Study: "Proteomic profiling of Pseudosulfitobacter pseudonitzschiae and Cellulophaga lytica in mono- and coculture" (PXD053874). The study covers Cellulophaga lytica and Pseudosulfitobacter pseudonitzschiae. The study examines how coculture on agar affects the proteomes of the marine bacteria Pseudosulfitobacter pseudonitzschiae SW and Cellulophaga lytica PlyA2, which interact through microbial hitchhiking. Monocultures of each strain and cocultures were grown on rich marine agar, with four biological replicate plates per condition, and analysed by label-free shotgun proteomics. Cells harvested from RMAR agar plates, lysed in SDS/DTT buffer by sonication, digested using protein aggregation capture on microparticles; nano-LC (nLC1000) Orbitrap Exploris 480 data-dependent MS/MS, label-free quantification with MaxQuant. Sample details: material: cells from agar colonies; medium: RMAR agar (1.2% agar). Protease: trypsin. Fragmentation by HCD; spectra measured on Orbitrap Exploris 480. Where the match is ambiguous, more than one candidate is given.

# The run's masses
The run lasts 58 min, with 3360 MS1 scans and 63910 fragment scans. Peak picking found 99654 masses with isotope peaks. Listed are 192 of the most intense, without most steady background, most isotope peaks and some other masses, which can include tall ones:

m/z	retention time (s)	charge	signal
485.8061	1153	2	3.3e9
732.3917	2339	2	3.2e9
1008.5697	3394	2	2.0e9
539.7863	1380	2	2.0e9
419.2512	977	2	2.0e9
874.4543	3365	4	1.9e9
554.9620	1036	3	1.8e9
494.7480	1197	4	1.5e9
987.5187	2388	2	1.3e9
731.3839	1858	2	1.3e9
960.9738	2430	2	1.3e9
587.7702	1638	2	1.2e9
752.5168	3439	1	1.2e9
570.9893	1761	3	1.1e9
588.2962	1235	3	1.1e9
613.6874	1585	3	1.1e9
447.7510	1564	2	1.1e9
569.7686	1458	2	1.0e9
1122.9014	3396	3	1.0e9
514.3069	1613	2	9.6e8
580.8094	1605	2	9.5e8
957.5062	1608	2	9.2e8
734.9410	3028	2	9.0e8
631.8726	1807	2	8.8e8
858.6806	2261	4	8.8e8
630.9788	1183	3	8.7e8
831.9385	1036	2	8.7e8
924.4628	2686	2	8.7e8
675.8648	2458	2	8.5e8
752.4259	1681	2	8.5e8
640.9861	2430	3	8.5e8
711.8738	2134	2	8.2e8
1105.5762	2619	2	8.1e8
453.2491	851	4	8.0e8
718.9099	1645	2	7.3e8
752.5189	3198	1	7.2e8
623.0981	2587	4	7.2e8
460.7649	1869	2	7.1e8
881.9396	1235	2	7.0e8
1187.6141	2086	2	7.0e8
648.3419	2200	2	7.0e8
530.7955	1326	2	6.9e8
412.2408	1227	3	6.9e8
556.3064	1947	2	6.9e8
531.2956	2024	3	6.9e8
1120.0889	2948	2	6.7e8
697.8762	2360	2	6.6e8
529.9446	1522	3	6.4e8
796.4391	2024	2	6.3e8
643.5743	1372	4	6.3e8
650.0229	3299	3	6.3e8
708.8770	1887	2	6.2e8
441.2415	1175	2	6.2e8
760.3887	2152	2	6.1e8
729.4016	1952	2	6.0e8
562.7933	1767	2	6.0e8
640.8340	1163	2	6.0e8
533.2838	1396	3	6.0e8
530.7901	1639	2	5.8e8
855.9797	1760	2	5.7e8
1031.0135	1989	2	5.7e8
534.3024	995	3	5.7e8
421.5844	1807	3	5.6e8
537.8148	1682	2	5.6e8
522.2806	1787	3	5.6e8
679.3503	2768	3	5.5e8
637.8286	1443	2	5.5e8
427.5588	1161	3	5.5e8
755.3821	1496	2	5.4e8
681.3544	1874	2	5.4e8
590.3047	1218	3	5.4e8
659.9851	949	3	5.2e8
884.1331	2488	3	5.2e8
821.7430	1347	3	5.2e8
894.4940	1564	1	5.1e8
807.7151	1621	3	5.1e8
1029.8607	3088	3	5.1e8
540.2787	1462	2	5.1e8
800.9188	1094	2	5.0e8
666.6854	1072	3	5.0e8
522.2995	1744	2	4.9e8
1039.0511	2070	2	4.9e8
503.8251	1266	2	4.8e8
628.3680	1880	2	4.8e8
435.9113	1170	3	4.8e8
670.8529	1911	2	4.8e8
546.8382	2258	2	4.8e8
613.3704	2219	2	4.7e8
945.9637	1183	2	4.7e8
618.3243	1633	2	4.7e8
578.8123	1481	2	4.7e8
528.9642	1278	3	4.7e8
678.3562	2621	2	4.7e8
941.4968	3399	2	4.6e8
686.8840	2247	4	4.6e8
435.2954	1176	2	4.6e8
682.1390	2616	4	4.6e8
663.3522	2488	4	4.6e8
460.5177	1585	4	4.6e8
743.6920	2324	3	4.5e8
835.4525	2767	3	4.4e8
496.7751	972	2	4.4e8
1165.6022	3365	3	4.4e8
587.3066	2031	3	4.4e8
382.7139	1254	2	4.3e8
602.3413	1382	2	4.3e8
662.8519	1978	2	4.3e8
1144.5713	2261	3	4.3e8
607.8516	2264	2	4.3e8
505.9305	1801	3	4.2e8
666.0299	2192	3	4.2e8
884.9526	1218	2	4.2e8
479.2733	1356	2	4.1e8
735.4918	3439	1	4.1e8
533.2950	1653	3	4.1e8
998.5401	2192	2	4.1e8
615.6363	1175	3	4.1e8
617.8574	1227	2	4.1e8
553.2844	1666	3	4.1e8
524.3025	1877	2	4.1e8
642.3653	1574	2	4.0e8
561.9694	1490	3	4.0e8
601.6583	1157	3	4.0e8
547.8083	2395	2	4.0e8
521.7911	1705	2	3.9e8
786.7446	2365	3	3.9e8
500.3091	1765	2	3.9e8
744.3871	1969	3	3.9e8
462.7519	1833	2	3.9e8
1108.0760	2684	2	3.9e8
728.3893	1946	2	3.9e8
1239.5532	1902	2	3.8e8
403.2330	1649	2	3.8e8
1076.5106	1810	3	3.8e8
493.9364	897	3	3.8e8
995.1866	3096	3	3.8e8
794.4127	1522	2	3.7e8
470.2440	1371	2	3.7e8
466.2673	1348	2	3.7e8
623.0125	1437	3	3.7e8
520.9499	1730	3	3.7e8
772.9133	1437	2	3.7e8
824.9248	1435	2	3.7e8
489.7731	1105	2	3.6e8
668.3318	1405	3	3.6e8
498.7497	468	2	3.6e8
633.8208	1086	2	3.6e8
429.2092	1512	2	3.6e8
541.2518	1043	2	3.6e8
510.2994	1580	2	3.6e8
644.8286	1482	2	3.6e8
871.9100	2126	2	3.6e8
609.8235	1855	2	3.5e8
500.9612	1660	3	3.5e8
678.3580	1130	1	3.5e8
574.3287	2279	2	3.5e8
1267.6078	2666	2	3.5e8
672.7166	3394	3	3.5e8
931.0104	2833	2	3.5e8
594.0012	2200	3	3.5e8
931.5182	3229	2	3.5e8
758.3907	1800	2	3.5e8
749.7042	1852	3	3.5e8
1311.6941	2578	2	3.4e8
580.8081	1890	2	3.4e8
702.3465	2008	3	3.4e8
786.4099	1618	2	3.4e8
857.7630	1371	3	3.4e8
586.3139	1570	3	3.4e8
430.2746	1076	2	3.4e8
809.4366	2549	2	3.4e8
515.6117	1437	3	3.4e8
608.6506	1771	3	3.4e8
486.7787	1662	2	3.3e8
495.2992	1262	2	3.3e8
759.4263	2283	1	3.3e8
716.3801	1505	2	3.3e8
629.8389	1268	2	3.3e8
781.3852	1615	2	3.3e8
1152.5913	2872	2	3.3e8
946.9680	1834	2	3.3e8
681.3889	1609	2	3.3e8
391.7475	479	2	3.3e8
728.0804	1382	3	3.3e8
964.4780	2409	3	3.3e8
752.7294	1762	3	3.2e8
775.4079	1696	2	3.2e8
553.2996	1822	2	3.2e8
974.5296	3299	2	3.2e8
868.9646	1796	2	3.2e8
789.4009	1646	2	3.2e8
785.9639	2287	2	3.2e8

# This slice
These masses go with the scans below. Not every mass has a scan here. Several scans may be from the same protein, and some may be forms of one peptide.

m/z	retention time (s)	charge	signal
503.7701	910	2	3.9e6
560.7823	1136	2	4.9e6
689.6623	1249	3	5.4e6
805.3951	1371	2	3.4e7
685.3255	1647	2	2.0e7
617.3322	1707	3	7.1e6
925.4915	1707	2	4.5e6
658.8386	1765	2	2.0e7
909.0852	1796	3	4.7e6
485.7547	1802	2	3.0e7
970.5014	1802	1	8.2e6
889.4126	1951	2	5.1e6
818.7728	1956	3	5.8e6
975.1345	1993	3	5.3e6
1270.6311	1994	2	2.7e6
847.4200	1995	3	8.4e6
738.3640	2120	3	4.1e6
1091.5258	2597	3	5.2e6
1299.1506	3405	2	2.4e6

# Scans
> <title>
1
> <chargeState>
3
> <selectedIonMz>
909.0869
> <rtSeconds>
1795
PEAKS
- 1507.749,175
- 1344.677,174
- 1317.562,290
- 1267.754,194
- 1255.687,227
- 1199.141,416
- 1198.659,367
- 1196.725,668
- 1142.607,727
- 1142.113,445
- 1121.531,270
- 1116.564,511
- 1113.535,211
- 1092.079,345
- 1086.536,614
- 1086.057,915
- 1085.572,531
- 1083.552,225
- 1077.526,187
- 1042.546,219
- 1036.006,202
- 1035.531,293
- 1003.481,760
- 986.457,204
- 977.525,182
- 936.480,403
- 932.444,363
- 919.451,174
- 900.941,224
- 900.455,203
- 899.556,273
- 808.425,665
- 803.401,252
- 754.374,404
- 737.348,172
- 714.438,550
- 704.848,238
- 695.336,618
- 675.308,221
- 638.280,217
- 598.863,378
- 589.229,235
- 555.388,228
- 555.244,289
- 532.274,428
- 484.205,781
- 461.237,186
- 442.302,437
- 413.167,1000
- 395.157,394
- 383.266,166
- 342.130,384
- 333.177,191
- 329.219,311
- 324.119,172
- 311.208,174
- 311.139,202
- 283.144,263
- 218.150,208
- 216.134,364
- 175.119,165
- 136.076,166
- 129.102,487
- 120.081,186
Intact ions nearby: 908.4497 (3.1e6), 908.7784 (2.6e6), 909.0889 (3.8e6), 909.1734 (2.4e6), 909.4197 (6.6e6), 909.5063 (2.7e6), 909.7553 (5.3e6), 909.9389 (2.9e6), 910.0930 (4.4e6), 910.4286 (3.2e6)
Peptide: not identified

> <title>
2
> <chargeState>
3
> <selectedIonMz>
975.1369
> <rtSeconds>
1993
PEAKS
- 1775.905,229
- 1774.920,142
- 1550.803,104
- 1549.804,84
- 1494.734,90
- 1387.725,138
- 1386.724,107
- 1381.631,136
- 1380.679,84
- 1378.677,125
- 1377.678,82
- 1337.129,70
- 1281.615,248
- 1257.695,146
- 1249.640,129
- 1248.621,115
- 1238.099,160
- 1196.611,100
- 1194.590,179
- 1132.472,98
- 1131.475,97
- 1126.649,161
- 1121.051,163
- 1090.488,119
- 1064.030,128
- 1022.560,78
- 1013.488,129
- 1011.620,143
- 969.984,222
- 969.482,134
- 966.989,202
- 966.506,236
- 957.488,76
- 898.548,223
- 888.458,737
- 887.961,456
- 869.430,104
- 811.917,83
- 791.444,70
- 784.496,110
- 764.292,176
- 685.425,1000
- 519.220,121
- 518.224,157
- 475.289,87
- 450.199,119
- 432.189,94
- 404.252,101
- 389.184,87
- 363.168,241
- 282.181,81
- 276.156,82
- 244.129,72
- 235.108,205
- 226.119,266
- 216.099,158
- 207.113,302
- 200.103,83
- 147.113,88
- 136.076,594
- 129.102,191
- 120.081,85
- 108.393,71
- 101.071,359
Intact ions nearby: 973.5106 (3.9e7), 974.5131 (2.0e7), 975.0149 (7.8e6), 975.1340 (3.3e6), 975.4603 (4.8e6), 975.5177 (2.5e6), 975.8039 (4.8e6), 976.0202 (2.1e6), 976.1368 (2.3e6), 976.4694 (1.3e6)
Peptide: YAQSSFNTSYPQYEMDINVPLAKEK
Probability: 0.99
Also possible: n/a
Protein: Transporter, hydrophobe/amphiphile efflux-1 (HAE1) family (Celly_2348, F0RGW3)
Annotation:
- 101.071: imm(Q)
- 120.081: imm(F)
- 129.102: y1-H2O
- 136.076: imm(Y)
- 147.113: y1
- 200.103: int. AQ
- 207.113: a2
- 216.099: int. QS
- 226.119: int. PQ
- 235.108: b2
- 276.156: y2
- 282.181: int. PLA
- 363.168: b3
- 389.184: int. YPQ
- 404.252: y3
- 432.189: b4-H2O
- 450.199: b4
- 475.289: y4
- 518.224: int. PQYE
- 519.220: b5-H2O
- 685.425: y6
- 764.292: int. PQYEMD
- 784.496: y7
- 887.961: y15^2+
- 888.458: y15^2+ isotope
- 898.548: y8
- 969.482: y16^2+
- 969.984: y16^2+ isotope
- 1011.620: y9
- 1126.649: y10
- 1131.475: b10-H2O
- 1132.472: b10-NH3
- 1257.695: y11
- 1380.679: y24^2+
- 1386.724: y12
- 1387.725: y12 isotope
- 1549.804: y13
- 1550.803: y13 isotope
- 1774.920: y15

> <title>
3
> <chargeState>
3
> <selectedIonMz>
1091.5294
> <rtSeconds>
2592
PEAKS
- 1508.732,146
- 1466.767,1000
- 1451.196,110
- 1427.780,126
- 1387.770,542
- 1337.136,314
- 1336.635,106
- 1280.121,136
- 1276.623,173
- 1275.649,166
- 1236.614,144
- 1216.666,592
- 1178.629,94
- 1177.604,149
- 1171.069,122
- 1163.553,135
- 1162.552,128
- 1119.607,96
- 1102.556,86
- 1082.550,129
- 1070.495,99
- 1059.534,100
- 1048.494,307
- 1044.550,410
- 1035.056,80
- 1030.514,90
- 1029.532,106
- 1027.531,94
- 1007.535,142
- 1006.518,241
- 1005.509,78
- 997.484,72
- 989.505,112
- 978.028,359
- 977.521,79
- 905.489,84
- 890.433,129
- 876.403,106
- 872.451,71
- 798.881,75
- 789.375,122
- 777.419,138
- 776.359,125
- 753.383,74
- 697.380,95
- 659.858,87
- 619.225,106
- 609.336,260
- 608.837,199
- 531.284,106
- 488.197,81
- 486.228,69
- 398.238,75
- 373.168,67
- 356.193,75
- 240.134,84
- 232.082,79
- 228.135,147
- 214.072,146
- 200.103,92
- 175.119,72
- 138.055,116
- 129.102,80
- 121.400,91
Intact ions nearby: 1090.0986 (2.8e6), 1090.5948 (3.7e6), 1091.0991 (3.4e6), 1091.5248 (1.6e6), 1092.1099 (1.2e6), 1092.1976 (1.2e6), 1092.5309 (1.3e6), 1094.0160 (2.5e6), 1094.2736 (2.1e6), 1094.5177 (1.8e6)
Peptide: ASVDDLNSMYVRTDAGEMTPITQFVNLER
Probability: 0.90
Also possible: n/a
Protein: Transporter, hydrophobe/amphiphile efflux-1 (HAE1) family (Celly_2348, F0RGW3)
Annotation:
- 175.119: y1
- 240.134: b3-H2O
- 373.168: b4
- 488.197: b5
- 531.284: y4
- 608.837: y10^2+
- 609.336: y10^2+ isotope
- 777.419: y6
- 905.489: y7
- 989.505: y8-NH3
- 1006.518: y8
- 1030.514: y18-H2O^2+
- 1119.607: y9
- 1216.666: y10
- 1336.635: y23^2+
- 1337.136: y23^2+ isotope

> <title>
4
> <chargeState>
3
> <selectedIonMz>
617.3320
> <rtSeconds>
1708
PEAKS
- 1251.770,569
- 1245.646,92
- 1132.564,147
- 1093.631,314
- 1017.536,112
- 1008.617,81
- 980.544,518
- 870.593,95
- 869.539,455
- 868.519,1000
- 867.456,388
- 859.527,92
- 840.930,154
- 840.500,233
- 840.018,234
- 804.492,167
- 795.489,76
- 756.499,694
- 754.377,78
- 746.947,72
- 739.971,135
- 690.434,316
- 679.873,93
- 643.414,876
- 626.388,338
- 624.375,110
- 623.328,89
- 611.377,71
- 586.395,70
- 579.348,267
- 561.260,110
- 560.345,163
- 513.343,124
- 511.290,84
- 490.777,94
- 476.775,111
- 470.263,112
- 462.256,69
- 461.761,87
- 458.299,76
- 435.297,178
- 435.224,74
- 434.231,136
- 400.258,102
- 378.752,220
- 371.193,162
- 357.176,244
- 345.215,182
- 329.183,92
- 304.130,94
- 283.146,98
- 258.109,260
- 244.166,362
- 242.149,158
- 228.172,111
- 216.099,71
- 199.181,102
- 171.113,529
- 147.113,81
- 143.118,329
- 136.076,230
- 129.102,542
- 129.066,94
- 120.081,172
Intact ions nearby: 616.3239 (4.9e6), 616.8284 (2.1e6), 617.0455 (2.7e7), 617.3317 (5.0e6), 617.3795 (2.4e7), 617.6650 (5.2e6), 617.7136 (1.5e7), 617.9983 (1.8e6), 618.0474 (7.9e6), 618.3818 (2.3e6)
Peptide: AVASYLIDSGIDENRVK
Probability: 0.90
Also possible: n/a
Protein: OmpA/MotB domain protein (Celly_1201, F0RG63)
Annotation:
- 129.102: y1-H2O
- 136.076: imm(Y)
- 143.118: a2
- 147.113: y1
- 171.113: b2
- 228.172: y2-H2O
- 242.149: b3
- 329.183: b4
- 623.328: y11^2+
- 679.873: y12^2+
- 1017.536: y9
- 1132.564: y10
- 1245.646: y11
Likely interfering peptide: IGAEVKPGDILIGKITPK, 3+, precursor 617.05. Ions: y2 244.166, y3 345.215, b4 371.193, y4 458.299, b5 470.263, y5 586.395, y6 643.414, y7 756.499, b9 867.456, b10 980.544, b11 1093.631, y12 1251.770

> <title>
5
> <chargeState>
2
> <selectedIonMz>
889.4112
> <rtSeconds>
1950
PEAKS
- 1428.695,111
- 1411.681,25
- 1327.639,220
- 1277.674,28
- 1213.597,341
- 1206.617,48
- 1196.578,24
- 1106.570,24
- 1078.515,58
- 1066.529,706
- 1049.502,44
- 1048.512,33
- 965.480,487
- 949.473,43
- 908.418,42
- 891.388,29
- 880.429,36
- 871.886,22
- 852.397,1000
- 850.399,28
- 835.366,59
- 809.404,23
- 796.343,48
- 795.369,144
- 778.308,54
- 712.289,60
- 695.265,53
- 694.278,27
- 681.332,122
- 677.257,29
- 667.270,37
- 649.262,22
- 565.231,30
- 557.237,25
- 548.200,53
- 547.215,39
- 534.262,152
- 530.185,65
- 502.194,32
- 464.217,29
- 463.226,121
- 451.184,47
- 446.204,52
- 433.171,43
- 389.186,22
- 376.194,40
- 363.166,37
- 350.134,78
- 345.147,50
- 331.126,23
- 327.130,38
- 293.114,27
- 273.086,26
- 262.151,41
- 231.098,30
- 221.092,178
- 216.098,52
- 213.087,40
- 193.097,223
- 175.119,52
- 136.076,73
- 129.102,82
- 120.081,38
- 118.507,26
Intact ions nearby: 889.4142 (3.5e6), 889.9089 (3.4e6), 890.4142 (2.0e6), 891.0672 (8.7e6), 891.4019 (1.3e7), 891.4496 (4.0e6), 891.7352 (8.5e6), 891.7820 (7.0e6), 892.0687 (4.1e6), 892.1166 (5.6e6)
Peptide: GYETNFTIGNFASNSR
Probability: 0.99
Also possible: n/a
Protein: OmpA/MotB domain protein (Celly_1201, F0RG63)
Annotation:
- 120.081: imm(F)
- 136.076: imm(Y)
- 175.119: y1
- 193.097: a2
- 213.087: int. ET-H2O
- 216.098: int. TN
- 221.092: b2
- 231.098: int. ET
- 262.151: y2
- 293.114: int. YE
- 350.134: b3
- 363.166: int. TNF
- 376.194: y3
- 433.171: b4-H2O
- 446.204: y4-NH3
- 451.184: b4
- 463.226: y4
- 464.217: int. TNFT
- 534.262: y5
- 547.215: b5-H2O
- 548.200: b5-NH3
- 565.231: b5
- 681.332: y6
- 694.278: b6-H2O
- 695.265: b6-NH3
- 712.289: b6
- 795.369: y7
- 835.366: y8-NH3
- 852.397: y8
- 908.418: b8-H2O
- 965.480: y9
- 1048.512: y10-H2O
- 1049.502: y10-NH3
- 1066.529: y10
- 1196.578: y11-NH3
- 1213.597: y11
- 1327.639: y12
- 1428.695: y13

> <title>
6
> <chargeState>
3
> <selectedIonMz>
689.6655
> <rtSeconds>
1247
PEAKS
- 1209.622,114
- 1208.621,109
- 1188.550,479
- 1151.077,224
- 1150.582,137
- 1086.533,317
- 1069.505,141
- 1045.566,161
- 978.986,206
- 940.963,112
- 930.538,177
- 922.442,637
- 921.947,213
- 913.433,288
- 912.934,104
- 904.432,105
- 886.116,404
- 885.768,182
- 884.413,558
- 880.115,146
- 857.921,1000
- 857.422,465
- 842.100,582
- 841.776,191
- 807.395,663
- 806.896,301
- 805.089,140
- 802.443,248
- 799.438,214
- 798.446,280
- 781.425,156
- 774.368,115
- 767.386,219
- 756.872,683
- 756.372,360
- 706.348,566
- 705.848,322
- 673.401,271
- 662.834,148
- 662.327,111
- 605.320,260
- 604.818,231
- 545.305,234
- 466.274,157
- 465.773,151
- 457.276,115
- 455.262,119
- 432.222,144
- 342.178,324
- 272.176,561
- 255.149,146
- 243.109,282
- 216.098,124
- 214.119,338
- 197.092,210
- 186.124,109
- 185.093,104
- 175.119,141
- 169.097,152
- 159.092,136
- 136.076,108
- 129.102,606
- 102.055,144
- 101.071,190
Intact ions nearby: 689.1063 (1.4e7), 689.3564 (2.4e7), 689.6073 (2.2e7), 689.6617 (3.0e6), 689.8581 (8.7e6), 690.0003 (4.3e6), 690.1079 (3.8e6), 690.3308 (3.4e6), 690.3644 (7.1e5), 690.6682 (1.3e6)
Peptide: WIGYGSSKPVADNTTEEGR
Probability: 0.90
Also possible: n/a
Protein: OmpA/MotB domain protein (Celly_1201, F0RG63)
Annotation:
- 102.055: imm(E)
- 136.076: imm(Y)
- 159.092: imm(W)
- 175.119: y1
- 272.176: a2
- 774.368: y15^2+
- 884.413: y17^2+
- 940.963: y18^2+
- 1188.550: y11

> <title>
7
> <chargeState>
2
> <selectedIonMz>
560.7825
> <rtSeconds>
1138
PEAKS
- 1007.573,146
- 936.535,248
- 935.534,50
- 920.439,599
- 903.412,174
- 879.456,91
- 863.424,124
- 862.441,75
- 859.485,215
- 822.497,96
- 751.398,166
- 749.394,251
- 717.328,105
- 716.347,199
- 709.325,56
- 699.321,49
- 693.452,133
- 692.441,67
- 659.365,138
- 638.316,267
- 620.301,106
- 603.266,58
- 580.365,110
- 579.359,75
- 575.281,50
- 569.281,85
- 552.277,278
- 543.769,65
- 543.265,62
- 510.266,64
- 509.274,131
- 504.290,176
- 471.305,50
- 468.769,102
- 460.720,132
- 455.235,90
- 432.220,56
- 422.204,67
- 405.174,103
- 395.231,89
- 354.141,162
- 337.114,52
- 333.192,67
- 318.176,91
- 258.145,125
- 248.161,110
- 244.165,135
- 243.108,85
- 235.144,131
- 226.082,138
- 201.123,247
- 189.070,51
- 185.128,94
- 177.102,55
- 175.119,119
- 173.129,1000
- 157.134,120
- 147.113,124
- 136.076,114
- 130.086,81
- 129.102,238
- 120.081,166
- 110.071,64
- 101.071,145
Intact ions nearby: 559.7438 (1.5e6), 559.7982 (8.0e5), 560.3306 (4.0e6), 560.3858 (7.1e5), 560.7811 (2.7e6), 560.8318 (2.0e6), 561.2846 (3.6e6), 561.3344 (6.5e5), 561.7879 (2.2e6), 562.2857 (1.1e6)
Peptide: TVGFFNHNGK
Probability: 0.99
Also possible: n/a
Protein: OmpA/MotB domain protein (Celly_1201, F0RG63)
Annotation:
- 110.071: imm(H)
- 120.081: imm(F)
- 129.102: y1-H2O
- 130.086: y1-NH3
- 147.113: y1
- 173.129: a2
- 201.123: b2
- 258.145: b3
- 318.176: y3
- 432.220: y7^2+
- 455.235: y4
- 460.720: y8^2+
- 510.266: y9^2+
- 552.277: b5
- 569.281: y5
- 699.321: y6-NH3
- 716.347: y6
- 863.424: y7
- 903.412: y8-NH3
- 920.439: y8

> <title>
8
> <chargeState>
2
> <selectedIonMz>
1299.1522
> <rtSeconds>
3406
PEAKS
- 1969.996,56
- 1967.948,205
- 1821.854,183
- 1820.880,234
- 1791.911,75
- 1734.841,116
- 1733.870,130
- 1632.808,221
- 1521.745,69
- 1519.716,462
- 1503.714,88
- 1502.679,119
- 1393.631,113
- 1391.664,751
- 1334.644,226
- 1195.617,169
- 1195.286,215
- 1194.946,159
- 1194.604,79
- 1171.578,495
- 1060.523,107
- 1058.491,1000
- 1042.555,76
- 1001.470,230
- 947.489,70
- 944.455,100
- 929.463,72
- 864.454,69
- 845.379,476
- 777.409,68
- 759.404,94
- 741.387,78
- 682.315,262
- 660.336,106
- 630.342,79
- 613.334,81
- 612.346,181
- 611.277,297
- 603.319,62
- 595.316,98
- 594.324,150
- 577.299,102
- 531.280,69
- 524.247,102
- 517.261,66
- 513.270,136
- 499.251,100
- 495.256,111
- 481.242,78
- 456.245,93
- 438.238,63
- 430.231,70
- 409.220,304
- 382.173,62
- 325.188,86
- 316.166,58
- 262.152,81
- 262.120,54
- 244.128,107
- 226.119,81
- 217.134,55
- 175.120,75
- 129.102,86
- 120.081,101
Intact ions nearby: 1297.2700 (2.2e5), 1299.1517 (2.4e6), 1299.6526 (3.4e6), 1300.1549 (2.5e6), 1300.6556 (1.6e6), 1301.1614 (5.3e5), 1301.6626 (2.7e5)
Peptide: GVSVSSIFSTLQGYIGGVYASDFSR
Probability: 0.99
Also possible: n/a
Protein: Transporter, hydrophobe/amphiphile efflux-1 (HAE1) family (Celly_2348, F0RGW3)
Annotation:
- 120.081: imm(F)
- 129.102: a2
- 175.120: y1
- 226.119: b3-H2O
- 244.128: b3
- 262.152: y2
- 325.188: b4-H2O
- 409.220: y3
- 430.231: b5
- 499.251: b6-H2O
- 517.261: b6
- 524.247: y4
- 611.277: y5
- 612.346: b7-H2O
- 630.342: b7
- 682.315: y6
- 759.404: b8-H2O
- 777.409: b8
- 845.379: y7
- 864.454: b9
- 944.455: y8
- 947.489: b10-H2O
- 1001.470: y9
- 1058.491: y10
- 1171.578: y11
- 1334.644: y12
- 1391.664: y13
- 1502.679: y14-NH3
- 1519.716: y14
- 1632.808: y15
- 1733.870: y16
- 1820.880: y17
- 1967.948: y18
- 1969.996: b20-NH3

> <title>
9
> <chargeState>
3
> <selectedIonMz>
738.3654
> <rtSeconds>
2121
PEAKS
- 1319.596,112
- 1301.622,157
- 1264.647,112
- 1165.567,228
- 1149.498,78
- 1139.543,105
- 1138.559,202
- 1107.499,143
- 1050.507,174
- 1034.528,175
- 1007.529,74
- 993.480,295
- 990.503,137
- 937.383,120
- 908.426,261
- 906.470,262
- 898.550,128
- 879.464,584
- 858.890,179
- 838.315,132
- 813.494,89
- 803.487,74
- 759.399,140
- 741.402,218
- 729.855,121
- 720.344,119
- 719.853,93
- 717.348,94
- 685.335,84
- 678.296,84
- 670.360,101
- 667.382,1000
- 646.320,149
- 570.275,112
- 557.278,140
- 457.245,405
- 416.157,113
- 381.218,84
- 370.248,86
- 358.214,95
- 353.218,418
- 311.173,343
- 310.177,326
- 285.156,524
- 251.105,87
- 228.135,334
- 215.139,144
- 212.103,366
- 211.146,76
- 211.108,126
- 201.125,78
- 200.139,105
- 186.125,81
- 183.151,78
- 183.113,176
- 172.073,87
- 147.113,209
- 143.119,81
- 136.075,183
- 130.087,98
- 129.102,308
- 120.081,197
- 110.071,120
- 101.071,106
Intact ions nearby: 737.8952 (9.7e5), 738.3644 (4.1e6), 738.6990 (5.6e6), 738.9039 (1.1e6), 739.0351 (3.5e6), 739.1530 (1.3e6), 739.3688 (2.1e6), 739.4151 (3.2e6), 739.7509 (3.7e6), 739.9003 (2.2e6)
Peptide: INGLVYDHYMQPDPIFYK
Probability: 0.99
Also possible: n/a
Protein: OmpA/MotB domain protein (Celly_1201, F0RG63)
Annotation:
- 101.071: imm(Q)
- 110.071: imm(H)
- 120.081: imm(F)
- 129.102: y1-H2O
- 130.087: y1-NH3
- 136.075: imm(Y)
- 147.113: y1
- 172.073: int. NG
- 183.151: int. PI-CO
- 200.139: a2
- 211.108: b2-NH3
- 211.146: int. PI
- 228.135: b2
- 285.156: b3
- 310.177: y2
- 358.214: int. PIF
- 381.218: b4-NH3
- 416.157: int. YDH
- 457.245: y3
- 667.382: y5
- 719.853: y11^2+
- 858.890: y13^2+
- 879.464: y7
- 908.426: y14^2+
- 990.503: y8-NH3
- 993.480: y16^2+
- 1007.529: y8
- 1050.507: y17^2+
- 1138.559: y9
- 1301.622: y10

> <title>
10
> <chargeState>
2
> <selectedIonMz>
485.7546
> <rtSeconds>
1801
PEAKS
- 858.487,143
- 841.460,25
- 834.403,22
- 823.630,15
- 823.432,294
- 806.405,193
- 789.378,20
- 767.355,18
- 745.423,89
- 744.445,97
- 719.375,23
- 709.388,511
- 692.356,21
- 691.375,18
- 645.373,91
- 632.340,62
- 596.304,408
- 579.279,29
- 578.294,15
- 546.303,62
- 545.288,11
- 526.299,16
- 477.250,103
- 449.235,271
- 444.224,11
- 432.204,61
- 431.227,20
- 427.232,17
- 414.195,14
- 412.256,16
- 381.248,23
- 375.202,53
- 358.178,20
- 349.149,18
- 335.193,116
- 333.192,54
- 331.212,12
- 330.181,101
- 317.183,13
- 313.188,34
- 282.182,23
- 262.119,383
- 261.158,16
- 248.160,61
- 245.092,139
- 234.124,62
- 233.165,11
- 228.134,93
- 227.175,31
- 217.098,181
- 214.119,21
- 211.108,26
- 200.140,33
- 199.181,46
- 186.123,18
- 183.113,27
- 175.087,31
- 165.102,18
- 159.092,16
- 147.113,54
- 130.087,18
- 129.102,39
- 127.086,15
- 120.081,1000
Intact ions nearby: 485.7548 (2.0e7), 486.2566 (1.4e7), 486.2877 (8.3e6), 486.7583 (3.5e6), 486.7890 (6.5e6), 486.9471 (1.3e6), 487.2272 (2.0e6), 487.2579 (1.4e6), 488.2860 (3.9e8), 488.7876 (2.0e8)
Peptide: FNLFNSTK
Probability: 0.99
Also possible: n/a
Protein: Transporter, hydrophobe/amphiphile efflux-1 (HAE1) family (Celly_2348, F0RGW3)
Annotation:
- 120.081: imm(F)
- 129.102: y1-H2O
- 130.087: y1-NH3
- 147.113: y1
- 233.165: int. LF-CO
- 234.124: a2
- 245.092: b2-NH3
- 248.160: y2
- 261.158: int. LF
- 262.119: b2
- 317.183: y3-H2O
- 335.193: y3
- 349.149: int. FNS
- 358.178: b3-NH3
- 375.202: b3
- 431.227: y4-H2O
- 449.235: y4
- 578.294: y5-H2O
- 579.279: y5-NH3
- 596.304: y5
- 691.375: y6-H2O
- 692.356: y6-NH3
- 709.388: y6
- 806.405: y7-NH3
- 823.432: y7
Likely interfering peptide: INVVNVWK, 2+, precursor 486.29. Ions: b2 228.134, y2 333.192, y4 546.303, y5 645.373, y6 744.445, y7 858.487

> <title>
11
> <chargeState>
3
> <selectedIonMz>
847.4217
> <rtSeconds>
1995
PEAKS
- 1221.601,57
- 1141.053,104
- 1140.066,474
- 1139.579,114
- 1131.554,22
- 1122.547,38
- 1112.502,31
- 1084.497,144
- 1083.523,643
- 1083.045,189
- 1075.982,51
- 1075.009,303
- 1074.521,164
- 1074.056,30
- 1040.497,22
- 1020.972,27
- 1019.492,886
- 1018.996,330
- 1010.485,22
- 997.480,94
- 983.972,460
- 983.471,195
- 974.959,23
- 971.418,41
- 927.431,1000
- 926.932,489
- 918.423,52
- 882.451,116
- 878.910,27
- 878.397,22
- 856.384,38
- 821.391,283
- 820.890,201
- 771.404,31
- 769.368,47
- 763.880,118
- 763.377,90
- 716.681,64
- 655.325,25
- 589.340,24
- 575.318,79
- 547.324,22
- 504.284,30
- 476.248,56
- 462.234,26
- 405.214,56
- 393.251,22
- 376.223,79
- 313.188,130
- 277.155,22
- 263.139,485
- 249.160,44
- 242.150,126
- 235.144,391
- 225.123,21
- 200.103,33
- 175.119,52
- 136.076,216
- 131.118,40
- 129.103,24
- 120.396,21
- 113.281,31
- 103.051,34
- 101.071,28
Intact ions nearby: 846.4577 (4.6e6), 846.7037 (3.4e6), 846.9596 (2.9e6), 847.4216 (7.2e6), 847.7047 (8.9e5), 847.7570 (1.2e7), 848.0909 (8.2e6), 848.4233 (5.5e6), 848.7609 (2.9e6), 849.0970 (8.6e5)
Peptide: VYIQALPDDRASVDDLNSMYVR
Probability: 0.99
Also possible: n/a
Protein: Transporter, hydrophobe/amphiphile efflux-1 (HAE1) family (Celly_2348, F0RGW3)
Annotation:
- 101.071: imm(Q)
- 136.076: imm(Y)
- 175.119: y1
- 200.103: int. QA
- 235.144: a2
- 242.150: int. IQ
- 249.160: int. YI-CO
- 263.139: b2
- 277.155: int. YI
- 313.188: int. IQA
- 376.223: b3
- 405.214: int. YIQ
- 476.248: int. YIQA
- 504.284: b4
- 547.324: a5
- 575.318: b5
- 655.325: y5
- 763.377: y13^2+
- 763.880: b14-NH3^2+
- 769.368: y6
- 820.890: y14^2+
- 821.391: b15-NH3^2+
- 878.397: y15^2+
- 882.451: y7
- 918.423: y16-NH3^2+
- 926.932: y16^2+
- 927.431: y16^2+ isotope
- 974.959: y17-NH3^2+
- 983.471: y17^2+
- 997.480: y8
- 1010.485: y18-NH3^2+
- 1018.996: y18^2+
- 1112.502: y9

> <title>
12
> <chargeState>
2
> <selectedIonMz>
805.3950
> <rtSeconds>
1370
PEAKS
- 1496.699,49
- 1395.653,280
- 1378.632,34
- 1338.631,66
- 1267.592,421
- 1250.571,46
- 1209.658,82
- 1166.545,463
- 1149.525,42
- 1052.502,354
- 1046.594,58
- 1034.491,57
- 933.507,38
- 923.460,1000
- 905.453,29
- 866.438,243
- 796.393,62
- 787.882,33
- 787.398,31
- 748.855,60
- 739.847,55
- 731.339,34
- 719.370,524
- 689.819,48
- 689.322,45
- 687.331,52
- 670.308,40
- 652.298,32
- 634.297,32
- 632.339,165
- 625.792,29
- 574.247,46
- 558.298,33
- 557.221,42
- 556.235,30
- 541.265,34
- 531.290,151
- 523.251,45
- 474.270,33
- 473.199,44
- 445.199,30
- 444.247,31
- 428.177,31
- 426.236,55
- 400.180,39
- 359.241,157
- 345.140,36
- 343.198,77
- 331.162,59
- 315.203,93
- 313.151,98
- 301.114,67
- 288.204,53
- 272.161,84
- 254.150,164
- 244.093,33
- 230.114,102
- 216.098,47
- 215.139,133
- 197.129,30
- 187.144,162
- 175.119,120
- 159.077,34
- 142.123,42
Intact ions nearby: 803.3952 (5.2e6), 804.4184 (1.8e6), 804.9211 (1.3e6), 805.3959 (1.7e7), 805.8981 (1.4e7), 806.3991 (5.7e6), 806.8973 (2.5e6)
Peptide: ITGATNEGFSTGDAIR
Probability: 0.99
Also possible: n/a
Protein: Transporter, hydrophobe/amphiphile efflux-1 (HAE1) family (Celly_2348, F0RGW3)
Annotation:
- 159.077: int. TG
- 175.119: y1
- 187.144: a2
- 197.129: b2-H2O
- 215.139: b2
- 216.098: int. TN
- 230.114: int. TGA
- 244.093: int. NE
- 254.150: b3-H2O
- 272.161: b3
- 288.204: y2
- 301.114: int. NEG
- 315.203: a4
- 331.162: int. TGAT
- 343.198: b4
- 345.140: int. TNE
- 359.241: y3
- 426.236: b5-H2O
- 444.247: b5
- 474.270: y4
- 531.290: y5
- 541.265: b6-NH3
- 625.792: y12-NH3^2+
- 632.339: y6
- 634.297: y12^2+
- 670.308: b7-NH3
- 687.331: b7
- 689.322: y14-H2O^2+
- 689.819: y14-NH3^2+
- 719.370: y7
- 739.847: y15-H2O^2+
- 748.855: y15^2+
- 796.393: p-H2O^2+
- 866.438: y8
- 905.453: y9-H2O
- 923.460: y9
- 1034.491: y10-H2O
- 1052.502: y10
- 1149.525: y11-NH3
- 1166.545: y11
- 1250.571: y12-NH3
- 1267.592: y12
- 1338.631: y13
- 1378.632: y14-NH3
- 1395.653: y14
- 1496.699: y15

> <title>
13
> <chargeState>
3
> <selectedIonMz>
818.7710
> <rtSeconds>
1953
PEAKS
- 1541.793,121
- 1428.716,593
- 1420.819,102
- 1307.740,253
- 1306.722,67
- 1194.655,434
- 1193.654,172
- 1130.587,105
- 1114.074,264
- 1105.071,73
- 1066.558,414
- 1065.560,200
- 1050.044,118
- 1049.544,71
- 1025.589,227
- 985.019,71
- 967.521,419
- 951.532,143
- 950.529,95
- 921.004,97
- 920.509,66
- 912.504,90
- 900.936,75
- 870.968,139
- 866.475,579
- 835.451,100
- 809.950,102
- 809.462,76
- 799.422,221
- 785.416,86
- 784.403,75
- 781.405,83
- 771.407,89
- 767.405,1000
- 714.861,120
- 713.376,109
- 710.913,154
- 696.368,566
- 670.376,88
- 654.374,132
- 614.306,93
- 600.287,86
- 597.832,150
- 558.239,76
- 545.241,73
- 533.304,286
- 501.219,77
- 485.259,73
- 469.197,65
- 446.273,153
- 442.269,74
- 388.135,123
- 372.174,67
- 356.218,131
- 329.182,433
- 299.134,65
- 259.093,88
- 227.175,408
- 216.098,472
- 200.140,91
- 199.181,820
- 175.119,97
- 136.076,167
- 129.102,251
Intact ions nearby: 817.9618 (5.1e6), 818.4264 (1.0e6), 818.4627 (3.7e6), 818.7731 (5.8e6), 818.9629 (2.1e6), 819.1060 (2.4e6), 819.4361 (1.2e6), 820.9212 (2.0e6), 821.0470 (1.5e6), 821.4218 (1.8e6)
Peptide: IIEEEVAKLPSNYTVAYSGLTR picked at isotope +1
Probability: 0.99
Also possible: n/a
Protein: Transporter, hydrophobe/amphiphile efflux-1 (HAE1) family (Celly_2348, F0RGW3)
Annotation:
- 136.076: imm(Y)
- 175.119: y1
- 199.181: a2
- 200.140: int. AK
- 227.175: b2
- 259.093: int. EE
- 299.134: int. PSN
- 356.218: b3
- 372.174: int. IEE
- 388.135: int. EEE
- 446.273: y4
- 485.259: b4
- 501.219: int. IEEE
- 533.304: y5
- 614.306: b5
- 696.368: y6
- 713.376: b6
- 714.861: y13^2+
- 767.405: y7
- 771.407: y14^2+
- 784.403: b7
- 785.416: b14-H2O^2+
- 835.451: y15^2+
- 866.475: y8
- 870.968: y16^2+
- 912.504: b8
- 920.509: y17^2+
- 921.004: y17^2+ isotope
- 967.521: y9
- 985.019: y18^2+
- 1025.589: b9
- 1049.544: y19^2+
- 1050.044: y19^2+ isotope
- 1105.071: y20-H2O^2+
- 1114.074: y20^2+
- 1130.587: y10
- 1428.716: y13
- 1541.793: y14

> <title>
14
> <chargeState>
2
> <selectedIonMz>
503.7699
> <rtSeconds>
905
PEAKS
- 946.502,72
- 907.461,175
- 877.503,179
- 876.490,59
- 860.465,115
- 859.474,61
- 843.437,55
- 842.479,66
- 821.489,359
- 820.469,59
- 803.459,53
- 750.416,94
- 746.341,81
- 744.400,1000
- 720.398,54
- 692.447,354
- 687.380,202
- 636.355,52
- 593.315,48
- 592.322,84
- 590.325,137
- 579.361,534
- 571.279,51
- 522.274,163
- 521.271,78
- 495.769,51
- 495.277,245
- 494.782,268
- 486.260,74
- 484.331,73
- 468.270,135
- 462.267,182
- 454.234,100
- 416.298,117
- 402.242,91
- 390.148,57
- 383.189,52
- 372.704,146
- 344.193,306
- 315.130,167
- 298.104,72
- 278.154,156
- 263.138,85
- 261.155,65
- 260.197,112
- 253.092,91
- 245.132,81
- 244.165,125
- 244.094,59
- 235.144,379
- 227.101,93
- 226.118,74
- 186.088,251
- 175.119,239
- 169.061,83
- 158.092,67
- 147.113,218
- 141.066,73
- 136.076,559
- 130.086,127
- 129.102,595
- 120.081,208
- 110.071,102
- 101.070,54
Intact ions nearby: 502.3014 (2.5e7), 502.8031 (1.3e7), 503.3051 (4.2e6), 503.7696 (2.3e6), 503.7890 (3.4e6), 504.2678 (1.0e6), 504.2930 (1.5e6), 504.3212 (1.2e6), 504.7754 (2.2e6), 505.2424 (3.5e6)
Peptide: VYGPQSVTR
Probability: 0.99
Also possible: n/a
Protein: Transporter, hydrophobe/amphiphile efflux-1 (HAE1) family (Celly_2348, F0RGW3)
Annotation:
- 101.070: imm(Q)
- 136.076: imm(Y)
- 158.092: y1-NH3
- 175.119: y1
- 235.144: a2
- 263.138: b2
- 344.193: y6^2+
- 372.704: y7^2+
- 454.234: y8^2+
- 462.267: y4
- 590.325: y5
- 687.380: y6
- 744.400: y7
- 907.461: y8

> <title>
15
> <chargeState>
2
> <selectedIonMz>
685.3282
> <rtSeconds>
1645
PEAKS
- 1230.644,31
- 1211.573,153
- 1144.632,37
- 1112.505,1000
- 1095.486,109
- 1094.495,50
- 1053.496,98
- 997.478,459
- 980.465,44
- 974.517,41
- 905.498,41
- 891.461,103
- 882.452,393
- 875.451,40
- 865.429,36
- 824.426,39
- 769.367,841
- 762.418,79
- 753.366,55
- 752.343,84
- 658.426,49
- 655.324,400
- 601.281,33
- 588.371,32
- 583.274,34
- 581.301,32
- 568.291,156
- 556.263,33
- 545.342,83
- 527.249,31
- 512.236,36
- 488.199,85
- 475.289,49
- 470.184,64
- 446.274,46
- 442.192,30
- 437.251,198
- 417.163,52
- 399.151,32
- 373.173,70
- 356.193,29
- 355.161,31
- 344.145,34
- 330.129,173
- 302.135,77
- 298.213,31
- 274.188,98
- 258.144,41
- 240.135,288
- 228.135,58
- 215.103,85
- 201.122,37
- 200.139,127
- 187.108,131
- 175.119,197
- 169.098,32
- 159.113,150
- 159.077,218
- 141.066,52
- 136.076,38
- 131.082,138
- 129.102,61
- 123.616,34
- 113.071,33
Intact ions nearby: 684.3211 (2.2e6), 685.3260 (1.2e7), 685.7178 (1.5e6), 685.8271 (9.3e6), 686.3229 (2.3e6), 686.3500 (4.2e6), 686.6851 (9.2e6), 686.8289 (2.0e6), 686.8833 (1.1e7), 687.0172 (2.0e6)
Relative to scan 11, the neutral mass is about 1170.60 Da lighter. Shared peaks include that scan's y1, y5, y6, y7, y8 and y9.
Peptide: ASVDDLNSMYVR
Probability: 0.99
Also possible: n/a
Protein: Transporter, hydrophobe/amphiphile efflux-1 (HAE1) family (Celly_2348, F0RGW3)
Annotation:
- 131.082: a2
- 136.076: imm(Y)
- 141.066: b2-H2O
- 159.077: b2
- 159.113: int. SV-CO
- 169.098: int. SV-H2O
- 175.119: y1
- 187.108: int. SV
- 200.139: int. LN-CO
- 215.103: int. VD
- 228.135: int. LN
- 240.135: b3-H2O
- 258.144: b3
- 274.188: y2
- 302.135: int. SVD
- 330.129: int. VDD
- 344.145: int. DDL
- 355.161: b4-H2O
- 373.173: b4
- 417.163: int. SVDD
- 437.251: y3
- 470.184: b5-H2O
- 488.199: b5
- 568.291: y4
- 583.274: b6-H2O
- 601.281: b6
- 655.324: y5
- 752.343: y6-NH3
- 769.367: y6
- 865.429: y7-NH3
- 882.452: y7
- 997.478: y8
- 1094.495: y9-H2O
- 1095.486: y9-NH3
- 1112.505: y9
- 1211.573: y10

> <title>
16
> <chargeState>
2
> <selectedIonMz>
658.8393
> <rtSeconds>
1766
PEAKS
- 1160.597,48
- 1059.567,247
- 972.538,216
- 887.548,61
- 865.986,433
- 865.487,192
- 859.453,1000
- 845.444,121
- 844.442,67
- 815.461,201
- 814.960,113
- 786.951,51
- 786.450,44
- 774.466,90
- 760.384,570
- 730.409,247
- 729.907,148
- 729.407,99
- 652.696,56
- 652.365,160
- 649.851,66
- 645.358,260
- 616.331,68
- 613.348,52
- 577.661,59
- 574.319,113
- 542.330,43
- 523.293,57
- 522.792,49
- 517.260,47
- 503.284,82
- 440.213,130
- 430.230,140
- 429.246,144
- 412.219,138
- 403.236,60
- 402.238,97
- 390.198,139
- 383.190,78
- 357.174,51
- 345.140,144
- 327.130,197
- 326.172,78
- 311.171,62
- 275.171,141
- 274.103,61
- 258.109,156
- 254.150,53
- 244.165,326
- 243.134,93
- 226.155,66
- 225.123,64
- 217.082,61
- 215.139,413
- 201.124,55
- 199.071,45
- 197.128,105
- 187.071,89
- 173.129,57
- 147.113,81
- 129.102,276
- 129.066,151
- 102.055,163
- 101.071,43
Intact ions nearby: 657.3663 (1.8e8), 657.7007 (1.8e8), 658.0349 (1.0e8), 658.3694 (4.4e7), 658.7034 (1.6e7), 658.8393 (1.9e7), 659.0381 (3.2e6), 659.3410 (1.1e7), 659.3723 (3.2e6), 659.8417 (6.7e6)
Peptide: AGESIVDAAIDGAK
Probability: 0.99
Also possible: n/a
Protein: Transporter, hydrophobe/amphiphile efflux-1 (HAE1) family (Celly_2348, F0RGW3)
Annotation:
- 101.071: a2
- 102.055: imm(E)
- 129.066: b2
- 129.102: y1-H2O
- 147.113: y1
- 187.071: int. GE
- 199.071: int. ES-H2O
- 201.124: y2-NH3
- 217.082: int. ES
- 258.109: b3
- 274.103: int. GES
- 275.171: y3
- 327.130: b4-H2O
- 345.140: b4
- 357.174: int. VDAA
- 390.198: y4
- 430.230: y9^2+
- 440.213: b5-H2O
- 503.284: y5
- 574.319: y6
- 645.358: y7
- 760.384: y8
- 859.453: y9
- 972.538: y10
- 1059.567: y11
Likely interfering peptide: ELTGLGLKDAKDIVDSAPK, 3+, precursor 657.37. Ions: b2 243.134, y2 244.165, y4 402.238, y5 517.260, y6 616.331, y8 844.442

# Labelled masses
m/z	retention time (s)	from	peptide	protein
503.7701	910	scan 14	VYGPQSVTR	Transporter, hydrophobe/amphiphile efflux-1 (HAE1) family (F0RGW3)
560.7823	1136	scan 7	TVGFFNHNGK	OmpA/MotB domain protein (F0RG63)
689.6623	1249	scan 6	WIGYGSSKPVADNTTEEGR	OmpA/MotB domain protein (F0RG63)
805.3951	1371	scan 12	ITGATNEGFSTGDAIR	Transporter, hydrophobe/amphiphile efflux-1 (HAE1) family (F0RGW3)
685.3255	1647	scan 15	ASVDDLNSMYVR	Transporter, hydrophobe/amphiphile efflux-1 (HAE1) family (F0RGW3)
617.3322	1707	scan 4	AVASYLIDSGIDENRVK	OmpA/MotB domain protein (F0RG63)
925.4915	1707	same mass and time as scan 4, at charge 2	AVASYLIDSGIDENRVK	OmpA/MotB domain protein (F0RG63)
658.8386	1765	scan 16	AGESIVDAAIDGAK	Transporter, hydrophobe/amphiphile efflux-1 (HAE1) family (F0RGW3)
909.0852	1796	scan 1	not assigned	-
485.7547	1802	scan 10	FNLFNSTK	Transporter, hydrophobe/amphiphile efflux-1 (HAE1) family (F0RGW3)
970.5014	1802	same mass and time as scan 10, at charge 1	FNLFNSTK	Transporter, hydrophobe/amphiphile efflux-1 (HAE1) family (F0RGW3)
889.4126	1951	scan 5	GYETNFTIGNFASNSR	OmpA/MotB domain protein (F0RG63)
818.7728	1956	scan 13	IIEEEVAKLPSNYTVAYSGLTR picked at isotope +1	Transporter, hydrophobe/amphiphile efflux-1 (HAE1) family (F0RGW3)
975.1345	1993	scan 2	YAQSSFNTSYPQYEMDINVPLAKEK	Transporter, hydrophobe/amphiphile efflux-1 (HAE1) family (F0RGW3)
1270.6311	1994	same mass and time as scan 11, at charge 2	VYIQALPDDRASVDDLNSMYVR	Transporter, hydrophobe/amphiphile efflux-1 (HAE1) family (F0RGW3)
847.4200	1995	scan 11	VYIQALPDDRASVDDLNSMYVR	Transporter, hydrophobe/amphiphile efflux-1 (HAE1) family (F0RGW3)
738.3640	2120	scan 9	INGLVYDHYMQPDPIFYK	OmpA/MotB domain protein (F0RG63)
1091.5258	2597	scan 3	ASVDDLNSMYVRTDAGEMTPITQFVNLER	Transporter, hydrophobe/amphiphile efflux-1 (HAE1) family (F0RGW3)
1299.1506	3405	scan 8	GVSVSSIFSTLQGYIGGVYASDFSR	Transporter, hydrophobe/amphiphile efflux-1 (HAE1) family (F0RGW3)

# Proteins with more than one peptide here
- Scans 2, 3, 8, 10, 11, 12, 13, 14, 15 and 16: 10 peptides of Transporter, hydrophobe/amphiphile efflux-1 (HAE1) family (Celly_2348, F0RGW3). These scans cover residues 714-763, 770-863 and 954-967 of its 1045 residues.
- Scans 4, 5, 6, 7 and 9: 5 peptides of OmpA/MotB domain protein (Celly_1201, F0RG63). These scans cover residues 63-72, 159-176, 192-207 and 324-359 of its 372 residues.